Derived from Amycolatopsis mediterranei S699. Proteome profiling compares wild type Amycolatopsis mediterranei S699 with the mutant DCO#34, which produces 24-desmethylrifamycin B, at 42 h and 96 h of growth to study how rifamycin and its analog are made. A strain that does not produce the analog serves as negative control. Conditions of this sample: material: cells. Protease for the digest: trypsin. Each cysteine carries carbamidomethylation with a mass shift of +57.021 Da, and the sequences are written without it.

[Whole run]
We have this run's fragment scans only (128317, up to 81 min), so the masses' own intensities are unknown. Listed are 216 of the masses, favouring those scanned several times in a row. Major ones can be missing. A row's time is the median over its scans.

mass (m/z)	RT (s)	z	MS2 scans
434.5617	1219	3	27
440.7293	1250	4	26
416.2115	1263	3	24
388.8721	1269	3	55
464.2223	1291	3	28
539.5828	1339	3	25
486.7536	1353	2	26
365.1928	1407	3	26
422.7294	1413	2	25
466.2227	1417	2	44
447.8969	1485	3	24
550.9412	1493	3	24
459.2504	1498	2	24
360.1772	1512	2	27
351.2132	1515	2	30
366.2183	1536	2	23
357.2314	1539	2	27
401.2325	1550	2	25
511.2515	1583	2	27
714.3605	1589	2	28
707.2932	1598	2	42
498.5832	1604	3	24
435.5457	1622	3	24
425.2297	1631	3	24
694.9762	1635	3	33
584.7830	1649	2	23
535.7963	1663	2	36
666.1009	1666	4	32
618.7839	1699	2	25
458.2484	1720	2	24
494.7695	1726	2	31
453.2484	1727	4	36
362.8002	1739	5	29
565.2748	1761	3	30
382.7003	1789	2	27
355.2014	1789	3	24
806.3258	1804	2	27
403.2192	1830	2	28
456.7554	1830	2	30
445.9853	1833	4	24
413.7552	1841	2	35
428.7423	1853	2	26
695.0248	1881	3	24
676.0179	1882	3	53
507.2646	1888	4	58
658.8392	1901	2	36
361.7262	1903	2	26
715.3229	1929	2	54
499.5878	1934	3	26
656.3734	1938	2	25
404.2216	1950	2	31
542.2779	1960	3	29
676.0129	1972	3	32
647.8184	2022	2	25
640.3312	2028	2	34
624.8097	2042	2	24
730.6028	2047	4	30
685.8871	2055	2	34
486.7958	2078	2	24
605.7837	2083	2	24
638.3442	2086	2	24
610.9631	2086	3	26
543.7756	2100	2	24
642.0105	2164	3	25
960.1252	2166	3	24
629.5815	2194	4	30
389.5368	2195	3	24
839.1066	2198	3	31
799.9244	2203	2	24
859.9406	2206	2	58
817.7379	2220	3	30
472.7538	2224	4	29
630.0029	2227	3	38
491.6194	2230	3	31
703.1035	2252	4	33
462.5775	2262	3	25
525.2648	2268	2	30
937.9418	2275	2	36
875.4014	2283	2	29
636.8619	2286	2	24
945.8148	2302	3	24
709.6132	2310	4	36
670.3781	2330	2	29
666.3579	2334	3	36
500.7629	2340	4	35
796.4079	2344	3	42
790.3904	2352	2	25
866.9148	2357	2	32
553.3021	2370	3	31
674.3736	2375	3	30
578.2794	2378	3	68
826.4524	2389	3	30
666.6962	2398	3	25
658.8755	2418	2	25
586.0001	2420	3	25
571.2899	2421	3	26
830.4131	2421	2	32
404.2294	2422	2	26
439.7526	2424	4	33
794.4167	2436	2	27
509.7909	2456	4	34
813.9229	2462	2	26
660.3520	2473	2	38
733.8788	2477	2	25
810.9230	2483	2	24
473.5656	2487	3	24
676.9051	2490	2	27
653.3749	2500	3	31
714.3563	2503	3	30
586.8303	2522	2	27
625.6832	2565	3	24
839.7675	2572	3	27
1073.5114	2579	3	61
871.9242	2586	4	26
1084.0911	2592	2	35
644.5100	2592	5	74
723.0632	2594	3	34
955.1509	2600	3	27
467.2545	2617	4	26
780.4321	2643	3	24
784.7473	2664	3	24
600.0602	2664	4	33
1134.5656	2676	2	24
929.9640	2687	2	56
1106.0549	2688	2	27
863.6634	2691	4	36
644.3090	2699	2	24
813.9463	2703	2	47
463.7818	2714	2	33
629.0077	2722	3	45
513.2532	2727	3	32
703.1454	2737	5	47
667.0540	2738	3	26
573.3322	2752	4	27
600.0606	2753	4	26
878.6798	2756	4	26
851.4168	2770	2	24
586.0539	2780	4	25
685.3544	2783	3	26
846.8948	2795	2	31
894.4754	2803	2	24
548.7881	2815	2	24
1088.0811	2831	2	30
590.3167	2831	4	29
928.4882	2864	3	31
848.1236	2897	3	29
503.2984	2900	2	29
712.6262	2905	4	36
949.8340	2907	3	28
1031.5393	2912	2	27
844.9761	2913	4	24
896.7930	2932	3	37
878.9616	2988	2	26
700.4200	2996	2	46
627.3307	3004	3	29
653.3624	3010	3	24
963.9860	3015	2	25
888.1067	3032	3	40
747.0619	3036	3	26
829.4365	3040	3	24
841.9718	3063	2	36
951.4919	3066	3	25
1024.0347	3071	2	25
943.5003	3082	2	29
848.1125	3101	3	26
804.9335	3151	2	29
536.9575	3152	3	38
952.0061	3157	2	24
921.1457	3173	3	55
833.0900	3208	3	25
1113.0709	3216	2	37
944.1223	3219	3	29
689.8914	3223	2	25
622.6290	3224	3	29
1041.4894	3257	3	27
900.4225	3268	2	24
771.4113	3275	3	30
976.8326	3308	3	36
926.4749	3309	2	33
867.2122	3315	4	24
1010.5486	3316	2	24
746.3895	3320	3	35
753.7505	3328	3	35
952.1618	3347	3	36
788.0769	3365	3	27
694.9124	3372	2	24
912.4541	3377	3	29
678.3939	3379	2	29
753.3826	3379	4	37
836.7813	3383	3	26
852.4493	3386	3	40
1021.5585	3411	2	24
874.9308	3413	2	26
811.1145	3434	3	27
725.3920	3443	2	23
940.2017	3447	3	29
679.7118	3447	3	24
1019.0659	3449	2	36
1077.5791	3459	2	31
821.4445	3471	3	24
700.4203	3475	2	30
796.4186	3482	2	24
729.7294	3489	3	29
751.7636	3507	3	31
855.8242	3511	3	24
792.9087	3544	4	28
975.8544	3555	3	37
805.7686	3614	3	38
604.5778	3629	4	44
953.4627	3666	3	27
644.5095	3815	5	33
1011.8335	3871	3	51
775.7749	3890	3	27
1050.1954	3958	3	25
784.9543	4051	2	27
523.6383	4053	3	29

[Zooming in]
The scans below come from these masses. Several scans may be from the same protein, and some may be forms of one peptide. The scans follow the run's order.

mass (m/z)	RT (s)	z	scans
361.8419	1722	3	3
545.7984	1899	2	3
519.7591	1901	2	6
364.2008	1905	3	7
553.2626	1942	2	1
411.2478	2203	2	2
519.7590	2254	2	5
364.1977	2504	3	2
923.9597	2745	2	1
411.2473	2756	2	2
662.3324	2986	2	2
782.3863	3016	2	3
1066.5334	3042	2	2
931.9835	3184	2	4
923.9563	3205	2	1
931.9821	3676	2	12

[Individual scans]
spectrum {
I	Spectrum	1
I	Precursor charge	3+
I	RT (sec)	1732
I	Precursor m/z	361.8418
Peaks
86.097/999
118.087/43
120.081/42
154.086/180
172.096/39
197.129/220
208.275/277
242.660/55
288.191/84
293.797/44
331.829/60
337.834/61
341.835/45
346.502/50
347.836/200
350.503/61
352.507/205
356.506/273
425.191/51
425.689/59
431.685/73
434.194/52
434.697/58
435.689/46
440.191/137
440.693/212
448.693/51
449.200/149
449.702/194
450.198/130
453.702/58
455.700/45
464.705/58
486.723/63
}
Peptide: unassigned

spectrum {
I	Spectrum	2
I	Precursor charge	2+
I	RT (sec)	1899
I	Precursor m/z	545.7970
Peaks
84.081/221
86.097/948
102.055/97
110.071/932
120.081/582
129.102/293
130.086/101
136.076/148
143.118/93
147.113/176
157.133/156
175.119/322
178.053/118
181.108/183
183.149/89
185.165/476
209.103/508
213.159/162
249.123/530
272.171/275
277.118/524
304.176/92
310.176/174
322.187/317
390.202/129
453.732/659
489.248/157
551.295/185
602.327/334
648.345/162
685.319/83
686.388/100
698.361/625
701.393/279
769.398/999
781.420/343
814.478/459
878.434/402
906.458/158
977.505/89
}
Peptide: IAHAFYNVR
Est. probability: 0.90
Alternative assignments: -
Source protein: thioredoxin-dependent peroxiredoxin (RAM_39565, A0A9R0UD11)
Peak identities: 86.097 immonium L/I; 110.071 immonium H; 120.081 immonium F; 136.076 immonium Y; 157.133 a2; 175.119 y1; 181.108 internal AH-CO; 209.103 internal AH; 304.176 b3-H2O; 322.187 b3; 453.732 y7 2+; 489.248 y8 2+; 551.295 y4; 698.361 y5; 769.398 y6; 906.458 y7
Likely also present: FELVSRPDK/2 at m/z 545.80, with 147.113 y1; 277.118 b2; 390.202 b3; 602.327 y5; 701.393 y6; 814.478 y7

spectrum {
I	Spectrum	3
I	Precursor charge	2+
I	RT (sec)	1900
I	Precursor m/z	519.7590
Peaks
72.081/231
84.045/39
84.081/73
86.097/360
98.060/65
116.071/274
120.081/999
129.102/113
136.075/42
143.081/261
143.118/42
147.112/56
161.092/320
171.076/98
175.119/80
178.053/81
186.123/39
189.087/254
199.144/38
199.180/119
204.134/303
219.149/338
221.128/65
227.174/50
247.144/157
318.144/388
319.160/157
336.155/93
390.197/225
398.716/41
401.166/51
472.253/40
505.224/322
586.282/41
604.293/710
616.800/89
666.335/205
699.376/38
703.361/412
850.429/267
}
Peptide: STFVVDADGK
Est. probability: 0.99
Alternative assignments: -
Source protein: thioredoxin-dependent peroxiredoxin (RAM_39565, A0A9R0UD11)
Peak identities: 72.081 immonium V; 84.081 immonium K-NH3; 120.081 immonium F; 129.102 y1-H2O; 147.112 y1; 161.092 a2; 171.076 b2-H2O; 186.123 y2-H2O; 189.087 b2; 199.144 internal VV; 204.134 y2; 219.149 internal FV-CO; 247.144 internal FV; 318.144 b3-H2O; 319.160 y3; 336.155 b3; 390.197 y4; 401.166 internal VDAD; 505.224 y5; 586.282 y6-H2O; 604.293 y6; 703.361 y7; 850.429 y8

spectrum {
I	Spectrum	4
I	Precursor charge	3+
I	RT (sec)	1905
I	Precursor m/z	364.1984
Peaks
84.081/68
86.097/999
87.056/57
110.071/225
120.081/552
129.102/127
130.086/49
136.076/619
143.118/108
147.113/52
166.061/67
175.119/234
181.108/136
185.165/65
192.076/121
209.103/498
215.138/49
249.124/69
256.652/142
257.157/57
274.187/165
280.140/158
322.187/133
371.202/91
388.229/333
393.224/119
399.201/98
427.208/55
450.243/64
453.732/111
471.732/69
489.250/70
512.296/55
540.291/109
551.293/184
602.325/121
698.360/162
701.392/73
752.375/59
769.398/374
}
The same neutral mass as scan 2, in a different charge state and at about the same time. Shared peaks include scan 2's b3, y1, y4, y5, y6, y7 2+ and y8 2+.
Peptide: IAHAFYNVR
Est. probability: 0.99
Alternative assignments: -
Source protein: thioredoxin-dependent peroxiredoxin (RAM_39565, A0A9R0UD11)
Peak identities: 86.097 immonium L/I; 87.056 immonium N; 110.071 immonium H; 120.081 immonium F; 136.076 immonium Y; 175.119 y1; 181.108 internal AH-CO; 209.103 internal AH; 257.157 y2-NH3; 274.187 y2; 280.140 internal AHA; 322.187 b3; 371.202 y3-NH3; 388.229 y3; 393.224 b4; 427.208 internal AHAF; 453.732 y7 2+; 489.250 y8 2+; 512.296 a5; 540.291 b5; 551.293 y4; 698.360 y5; 752.375 y6-NH3; 769.398 y6

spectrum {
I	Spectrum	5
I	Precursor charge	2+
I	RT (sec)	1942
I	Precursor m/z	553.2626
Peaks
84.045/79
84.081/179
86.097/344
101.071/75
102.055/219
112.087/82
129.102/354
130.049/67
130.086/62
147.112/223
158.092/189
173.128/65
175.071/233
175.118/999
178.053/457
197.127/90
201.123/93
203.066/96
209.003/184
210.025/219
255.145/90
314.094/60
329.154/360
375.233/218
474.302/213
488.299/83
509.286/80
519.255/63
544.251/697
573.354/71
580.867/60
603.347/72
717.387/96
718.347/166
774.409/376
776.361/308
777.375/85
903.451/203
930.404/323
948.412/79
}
Peptide: DSEGNEVSLR
Est. probability: 0.99
Alternative assignments: -
Source protein: thioredoxin-dependent peroxiredoxin (RAM_39565, A0A9R0UD11)
Peak identities: 84.045 immonium E-H2O; 86.097 immonium L/I; 102.055 immonium E; 112.087 immonium R-NH3; 158.092 y1-NH3; 173.128 internal SL-CO; 175.071 a2; 175.118 y1; 201.123 internal SL; 203.066 b2; 314.094 b3-H2O; 375.233 y3; 474.302 y4; 544.251 precursor-H2O 2+; 603.347 y5; 717.387 y6; 774.409 y7; 903.451 y8

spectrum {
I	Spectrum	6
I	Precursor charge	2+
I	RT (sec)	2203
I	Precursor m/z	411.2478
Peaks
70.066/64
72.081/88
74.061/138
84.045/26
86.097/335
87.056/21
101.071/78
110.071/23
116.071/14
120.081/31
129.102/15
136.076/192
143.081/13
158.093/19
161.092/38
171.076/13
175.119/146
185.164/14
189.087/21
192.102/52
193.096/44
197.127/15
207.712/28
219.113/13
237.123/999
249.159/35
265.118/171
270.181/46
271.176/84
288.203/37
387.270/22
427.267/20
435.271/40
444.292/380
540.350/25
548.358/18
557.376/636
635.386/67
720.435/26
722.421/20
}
Peptide: TYLGVIR
Est. probability: 0.99
Alternative assignments: -
Source protein: thioredoxin-dependent peroxiredoxin (RAM_39565, A0A9R0UD11)
Peak identities: 72.081 immonium V; 74.061 a1; 86.097 immonium L/I; 136.076 immonium Y; 158.093 y1-NH3; 175.119 y1; 237.123 a2; 265.118 b2; 270.181 internal LGV; 271.176 y2-NH3; 288.203 y2; 387.270 y3; 427.267 y4-NH3; 444.292 y4; 540.350 y5-NH3; 557.376 y5; 720.435 y6
Likely also present: TSSLFLR/2 at m/z 412.24, with 189.087 b2; 435.271 y3; 548.358 y4; 635.386 y5; 722.421 y6

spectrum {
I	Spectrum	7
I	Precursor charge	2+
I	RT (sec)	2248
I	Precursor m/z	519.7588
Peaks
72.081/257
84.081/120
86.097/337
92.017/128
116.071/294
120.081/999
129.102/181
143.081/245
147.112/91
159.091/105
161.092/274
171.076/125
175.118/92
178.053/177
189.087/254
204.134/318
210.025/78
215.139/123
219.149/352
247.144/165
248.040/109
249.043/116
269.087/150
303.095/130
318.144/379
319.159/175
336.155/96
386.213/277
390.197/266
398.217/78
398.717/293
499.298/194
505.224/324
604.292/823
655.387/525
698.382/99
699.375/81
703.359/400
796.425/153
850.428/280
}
Same precursor as scan 3, but 6 min later. Shared peaks include scan 3's y1, y2, y3, y4, y5, y6, y7 and y8.
Peptide: STFVVDADGK
Est. probability: 0.99
Alternative assignments: -
Source protein: thioredoxin-dependent peroxiredoxin (RAM_39565, A0A9R0UD11)
Peak identities: 72.081 immonium V; 84.081 immonium K-NH3; 120.081 immonium F; 129.102 y1-H2O; 147.112 y1; 161.092 a2; 171.076 b2-H2O; 189.087 b2; 204.134 y2; 219.149 internal FV-CO; 247.144 internal FV; 318.144 b3-H2O; 319.159 y3; 336.155 b3; 390.197 y4; 505.224 y5; 604.292 y6; 703.359 y7; 850.428 y8

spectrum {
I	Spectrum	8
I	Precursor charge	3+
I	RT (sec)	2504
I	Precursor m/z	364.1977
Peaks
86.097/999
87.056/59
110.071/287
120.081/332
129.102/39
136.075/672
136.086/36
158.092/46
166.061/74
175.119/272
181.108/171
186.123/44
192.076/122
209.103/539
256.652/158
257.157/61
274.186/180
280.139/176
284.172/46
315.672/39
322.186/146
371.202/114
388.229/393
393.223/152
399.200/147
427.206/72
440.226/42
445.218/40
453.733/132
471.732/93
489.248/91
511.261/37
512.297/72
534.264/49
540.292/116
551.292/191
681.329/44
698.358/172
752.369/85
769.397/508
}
The same precursor as scan 4, but 10 min later. Recurring here: that scan's y1, y2, y3, y4, y5, y6, y7 2+ and y8 2+.
Peptide: IAHAFYNVR
Est. probability: 0.99
Alternative assignments: -
Source protein: thioredoxin-dependent peroxiredoxin (RAM_39565, A0A9R0UD11)
Peak identities: 86.097 immonium L/I; 87.056 immonium N; 110.071 immonium H; 120.081 immonium F; 136.075 immonium Y; 158.092 y1-NH3; 175.119 y1; 181.108 internal AH-CO; 209.103 internal AH; 257.157 y2-NH3; 274.186 y2; 280.139 internal AHA; 322.186 b3; 371.202 y3-NH3; 388.229 y3; 393.223 b4; 427.206 internal AHAF; 445.218 y7-NH3 2+; 453.733 y7 2+; 489.248 y8 2+; 512.297 a5; 534.264 y4-NH3; 540.292 b5; 551.292 y4; 681.329 y5-NH3; 698.358 y5; 752.369 y6-NH3; 769.397 y6

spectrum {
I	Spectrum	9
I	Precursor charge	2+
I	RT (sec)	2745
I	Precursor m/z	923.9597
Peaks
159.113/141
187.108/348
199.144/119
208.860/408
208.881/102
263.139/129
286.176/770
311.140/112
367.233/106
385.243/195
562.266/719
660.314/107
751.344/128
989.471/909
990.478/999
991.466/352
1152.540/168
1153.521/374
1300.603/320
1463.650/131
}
Peptide: SVVVYFYPAASTPGCTK
Est. probability: 0.90
Alternative assignments: -
Source protein: thioredoxin-dependent peroxiredoxin (RAM_39565, A0A9R0UD11)
Peak identities: 159.113 a2; 187.108 b2; 199.144 internal VV; 263.139 internal VY; 286.176 b3; 311.140 internal YF; 367.233 b4-H2O; 385.243 b4; 562.266 y5; 989.471 y10; 990.478 y10 iso1; 1152.540 y11

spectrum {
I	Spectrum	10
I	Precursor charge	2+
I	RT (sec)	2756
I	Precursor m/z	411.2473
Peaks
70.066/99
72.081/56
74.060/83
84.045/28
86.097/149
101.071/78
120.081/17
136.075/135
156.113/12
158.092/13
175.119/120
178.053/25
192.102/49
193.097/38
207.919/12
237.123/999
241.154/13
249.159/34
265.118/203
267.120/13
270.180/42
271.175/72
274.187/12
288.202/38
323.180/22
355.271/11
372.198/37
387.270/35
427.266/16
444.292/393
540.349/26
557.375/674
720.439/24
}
Same precursor as scan 6, but 9 min later. Shared peaks include that scan's b2, y1, y2, y3, y4, y5 and y6.
Peptide: TYLGVIR
Est. probability: 0.99
Alternative assignments: -
Source protein: thioredoxin-dependent peroxiredoxin (RAM_39565, A0A9R0UD11)
Peak identities: 72.081 immonium V; 74.060 a1; 86.097 immonium L/I; 136.075 immonium Y; 158.092 y1-NH3; 175.119 y1; 237.123 a2; 265.118 b2; 270.180 internal LGV; 271.175 y2-NH3; 288.202 y2; 387.270 y3; 427.266 y4-NH3; 444.292 y4; 540.349 y5-NH3; 557.375 y5; 720.439 y6

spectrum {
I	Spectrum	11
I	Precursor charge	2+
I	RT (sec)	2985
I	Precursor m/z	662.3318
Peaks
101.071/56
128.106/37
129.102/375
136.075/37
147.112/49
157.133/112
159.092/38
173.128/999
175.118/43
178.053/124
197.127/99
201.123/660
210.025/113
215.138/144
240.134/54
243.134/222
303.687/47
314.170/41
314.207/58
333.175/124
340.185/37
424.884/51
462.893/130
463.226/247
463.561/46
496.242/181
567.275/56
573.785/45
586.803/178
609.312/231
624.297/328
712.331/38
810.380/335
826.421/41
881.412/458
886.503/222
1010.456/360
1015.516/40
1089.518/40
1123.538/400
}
Peptide: TVIEAWGAYGEK
Est. probability: 0.99
Alternative assignments: -
Source protein: thioredoxin-dependent peroxiredoxin (RAM_39565, A0A9R0UD11)
Peak identities: 129.102 y1-H2O; 136.075 immonium Y; 147.112 y1; 159.092 immonium W; 173.128 a2; 201.123 b2; 215.138 internal IE-CO; 243.134 internal IE; 314.170 internal IEA; 314.207 b3; 333.175 y3; 496.242 y4; 567.275 y5; 624.297 y6; 810.380 y7; 881.412 y8; 1010.456 y9; 1123.538 y10

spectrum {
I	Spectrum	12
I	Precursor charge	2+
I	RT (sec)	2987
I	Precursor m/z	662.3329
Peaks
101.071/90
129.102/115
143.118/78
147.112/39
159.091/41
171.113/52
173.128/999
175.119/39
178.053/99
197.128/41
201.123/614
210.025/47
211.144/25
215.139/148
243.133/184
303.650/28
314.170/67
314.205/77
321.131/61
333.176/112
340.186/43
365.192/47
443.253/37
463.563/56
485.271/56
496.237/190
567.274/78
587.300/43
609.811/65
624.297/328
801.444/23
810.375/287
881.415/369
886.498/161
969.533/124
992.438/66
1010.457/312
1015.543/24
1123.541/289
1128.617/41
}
Same precursor as scan 11 and at about the same time. Recurring here: scan 11's y3, y4, y5, y6, y7, y8, y9 and y10.
Peptide: TVIEAWGAYGEK
Est. probability: 0.99
Alternative assignments: -
Source protein: thioredoxin-dependent peroxiredoxin (RAM_39565, A0A9R0UD11)
Peak identities: 129.102 y1-H2O; 147.112 y1; 159.091 immonium W; 173.128 a2; 201.123 b2; 215.139 internal IE-CO; 243.133 internal IE; 303.650 y6-H2O 2+; 314.170 internal IEA; 314.205 b3; 333.176 y3; 443.253 b4; 496.237 y4; 567.274 y5; 624.297 y6; 810.375 y7; 881.415 y8; 992.438 y9-H2O; 1010.457 y9; 1123.541 y10

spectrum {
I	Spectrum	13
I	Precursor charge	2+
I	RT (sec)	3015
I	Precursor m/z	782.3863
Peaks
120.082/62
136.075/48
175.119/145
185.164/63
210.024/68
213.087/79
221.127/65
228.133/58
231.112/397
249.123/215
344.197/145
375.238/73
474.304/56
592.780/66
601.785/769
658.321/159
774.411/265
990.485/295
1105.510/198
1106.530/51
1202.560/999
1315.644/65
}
Relative to scan 5, the neutral mass is about 458.25 Da heavier. Shared peaks include scan 5's y1, y3, y4 and y7.
Peptide: FTLPDSEGNEVSLR
Est. probability: 0.99
Alternative assignments: -
Source protein: thioredoxin-dependent peroxiredoxin (RAM_39565, A0A9R0UD11)
Peak identities: 120.082 immonium F; 175.119 y1; 213.087 internal PD; 221.127 a2; 231.112 b2-H2O; 249.123 b2; 344.197 b3-H2O; 375.238 y3; 474.304 y4; 592.780 y11-H2O 2+; 601.785 y11 2+; 658.321 y12 2+; 774.411 y7; 990.485 y9; 1105.510 y10; 1202.560 y11; 1315.644 y12

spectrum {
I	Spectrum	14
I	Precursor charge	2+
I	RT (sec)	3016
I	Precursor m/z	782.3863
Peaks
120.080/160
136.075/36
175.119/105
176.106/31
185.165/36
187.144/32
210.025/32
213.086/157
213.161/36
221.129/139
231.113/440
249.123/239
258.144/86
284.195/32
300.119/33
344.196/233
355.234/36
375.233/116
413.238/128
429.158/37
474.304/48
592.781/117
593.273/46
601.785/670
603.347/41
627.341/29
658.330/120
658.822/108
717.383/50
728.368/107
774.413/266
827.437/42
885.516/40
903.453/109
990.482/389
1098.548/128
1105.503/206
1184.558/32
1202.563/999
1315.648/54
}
The same precursor as scan 13 and at about the same time. Shared peaks include scan 13's y4, y7, y9, y10, y11, y11 2+, y12 and y12 2+.
Peptide: FTLPDSEGNEVSLR
Est. probability: 0.99
Alternative assignments: -
Source protein: thioredoxin-dependent peroxiredoxin (RAM_39565, A0A9R0UD11)
Peak identities: 120.080 immonium F; 175.119 y1; 213.086 internal PD; 221.129 a2; 231.113 b2-H2O; 249.123 b2; 300.119 internal PDS; 344.196 b3-H2O; 375.233 y3; 429.158 internal PDSE; 474.304 y4; 592.781 y11-H2O 2+; 593.273 y11-NH3 2+; 601.785 y11 2+; 603.347 y5; 658.330 y12 2+; 717.383 y6; 774.413 y7; 903.453 y8; 990.482 y9; 1105.503 y10; 1184.558 y11-H2O; 1202.563 y11; 1315.648 y12

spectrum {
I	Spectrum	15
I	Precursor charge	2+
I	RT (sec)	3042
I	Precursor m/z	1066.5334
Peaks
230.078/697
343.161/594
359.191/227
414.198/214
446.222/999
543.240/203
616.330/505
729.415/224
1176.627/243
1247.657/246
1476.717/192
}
Peptide: DNLAELNDAGYQVIGISPDK
Est. probability: 0.99
Alternative assignments: -
Source protein: thioredoxin-dependent peroxiredoxin (RAM_39565, A0A9R0UD11)
Peak identities: 230.078 b2; 343.161 b3; 359.191 y3; 414.198 b4; 446.222 y4; 543.240 b5; 616.330 y6; 729.415 y7; 1176.627 y11; 1247.657 y12; 1476.717 y14

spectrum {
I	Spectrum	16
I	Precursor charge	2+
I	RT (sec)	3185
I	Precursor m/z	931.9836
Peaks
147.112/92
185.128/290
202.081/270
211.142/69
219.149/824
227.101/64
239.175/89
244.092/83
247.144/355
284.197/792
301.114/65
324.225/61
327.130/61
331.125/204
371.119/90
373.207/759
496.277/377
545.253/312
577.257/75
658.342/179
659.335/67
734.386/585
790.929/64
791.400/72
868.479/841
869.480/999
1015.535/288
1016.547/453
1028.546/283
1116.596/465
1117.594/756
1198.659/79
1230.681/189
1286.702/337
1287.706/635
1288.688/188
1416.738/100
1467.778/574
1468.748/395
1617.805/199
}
Peptide: FVSNEGLTFPLLGDPEK
Est. probability: 0.99
Alternative assignments: -
Source protein: thioredoxin-dependent peroxiredoxin (RAM_39565, A0A9R0UD11)
Peak identities: 147.112 y1; 219.149 a2; 247.144 b2; 284.197 internal LLG; 301.114 internal NEG; 324.225 internal PLL; 331.125 internal SNE; 373.207 y3; 496.277 internal PLLGD; 545.253 y5; 577.257 b5; 658.342 y6; 868.479 y8; 1015.535 y9; 1116.596 y10; 1286.702 y12

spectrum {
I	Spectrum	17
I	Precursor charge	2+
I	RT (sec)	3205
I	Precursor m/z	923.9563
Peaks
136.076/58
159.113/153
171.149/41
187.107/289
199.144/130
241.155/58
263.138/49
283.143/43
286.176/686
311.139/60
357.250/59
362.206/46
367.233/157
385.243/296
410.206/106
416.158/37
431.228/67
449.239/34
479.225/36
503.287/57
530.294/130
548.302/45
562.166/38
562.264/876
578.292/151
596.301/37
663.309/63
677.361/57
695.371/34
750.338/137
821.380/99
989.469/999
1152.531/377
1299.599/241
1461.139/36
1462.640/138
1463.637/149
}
The same precursor as scan 9, but 8 min later. The peaks in common include that scan's b2, b3, b4, y5, y10 and y11.
Peptide: SVVVYFYPAASTPGCTK
Est. probability: 0.99
Alternative assignments: -
Source protein: thioredoxin-dependent peroxiredoxin (RAM_39565, A0A9R0UD11)
Peak identities: 136.076 immonium Y; 159.113 a2; 171.149 internal VV-CO; 187.107 b2; 199.144 internal VV; 263.138 internal VY; 283.143 internal YF-CO; 286.176 b3; 311.139 internal YF; 357.250 a4; 362.206 internal VVY; 367.233 b4-H2O; 385.243 b4; 410.206 internal VYF; 416.158 internal TPGC; 479.225 internal FYPA; 530.294 b5-H2O; 548.302 b5; 562.264 y5; 663.309 y6; 677.361 b6-H2O; 695.371 b6; 750.338 y7; 821.380 y8; 989.469 y10; 1152.531 y11; 1299.599 y12

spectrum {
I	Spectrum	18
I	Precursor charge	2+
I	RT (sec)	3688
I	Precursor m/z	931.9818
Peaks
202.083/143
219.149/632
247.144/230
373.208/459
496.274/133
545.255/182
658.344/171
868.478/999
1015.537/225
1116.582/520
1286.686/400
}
The same precursor as scan 16, but 8 min later. Shared peaks include scan 16's b2, y3, y5, y6, y8, y9, y10 and y12.
Peptide: FVSNEGLTFPLLGDPEK
Est. probability: 0.99
Alternative assignments: -
Source protein: thioredoxin-dependent peroxiredoxin (RAM_39565, A0A9R0UD11)
Peak identities: 202.083 internal SN; 219.149 a2; 247.144 b2; 373.208 y3; 496.274 internal PLLGD; 545.255 y5; 658.344 y6; 868.478 y8; 1015.537 y9; 1116.582 y10; 1286.686 y12

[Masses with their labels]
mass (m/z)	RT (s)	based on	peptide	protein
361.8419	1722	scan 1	unlabelled	-
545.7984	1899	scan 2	IAHAFYNVR	thioredoxin-dependent peroxiredoxin (A0A9R0UD11)
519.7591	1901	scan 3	STFVVDADGK	thioredoxin-dependent peroxiredoxin (A0A9R0UD11)
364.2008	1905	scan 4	IAHAFYNVR	thioredoxin-dependent peroxiredoxin (A0A9R0UD11)
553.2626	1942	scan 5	DSEGNEVSLR	thioredoxin-dependent peroxiredoxin (A0A9R0UD11)
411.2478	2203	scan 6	TYLGVIR	thioredoxin-dependent peroxiredoxin (A0A9R0UD11)
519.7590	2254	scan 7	STFVVDADGK	thioredoxin-dependent peroxiredoxin (A0A9R0UD11)
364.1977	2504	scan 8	IAHAFYNVR	thioredoxin-dependent peroxiredoxin (A0A9R0UD11)
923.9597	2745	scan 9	SVVVYFYPAASTPGCTK	thioredoxin-dependent peroxiredoxin (A0A9R0UD11)
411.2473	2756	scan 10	TYLGVIR	thioredoxin-dependent peroxiredoxin (A0A9R0UD11)
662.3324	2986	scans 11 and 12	TVIEAWGAYGEK	thioredoxin-dependent peroxiredoxin (A0A9R0UD11)
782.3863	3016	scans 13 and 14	FTLPDSEGNEVSLR	thioredoxin-dependent peroxiredoxin (A0A9R0UD11)
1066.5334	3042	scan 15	DNLAELNDAGYQVIGISPDK	thioredoxin-dependent peroxiredoxin (A0A9R0UD11)
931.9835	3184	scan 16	FVSNEGLTFPLLGDPEK	thioredoxin-dependent peroxiredoxin (A0A9R0UD11)
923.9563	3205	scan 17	SVVVYFYPAASTPGCTK	thioredoxin-dependent peroxiredoxin (A0A9R0UD11)
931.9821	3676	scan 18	FVSNEGLTFPLLGDPEK	thioredoxin-dependent peroxiredoxin (A0A9R0UD11)

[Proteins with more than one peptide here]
- Scans 2, 3, 4, 5, 6, 7, 8, 9, 10, 11, 12, 13, 14, 15, 16, 17 and 18: 9 peptides of thioredoxin-dependent peroxiredoxin (RAM_39565, A0A9R0UD11). These scans cover residues 14-27, 33-49, 56-75, 82-110 and 116-141 of its 157 residues.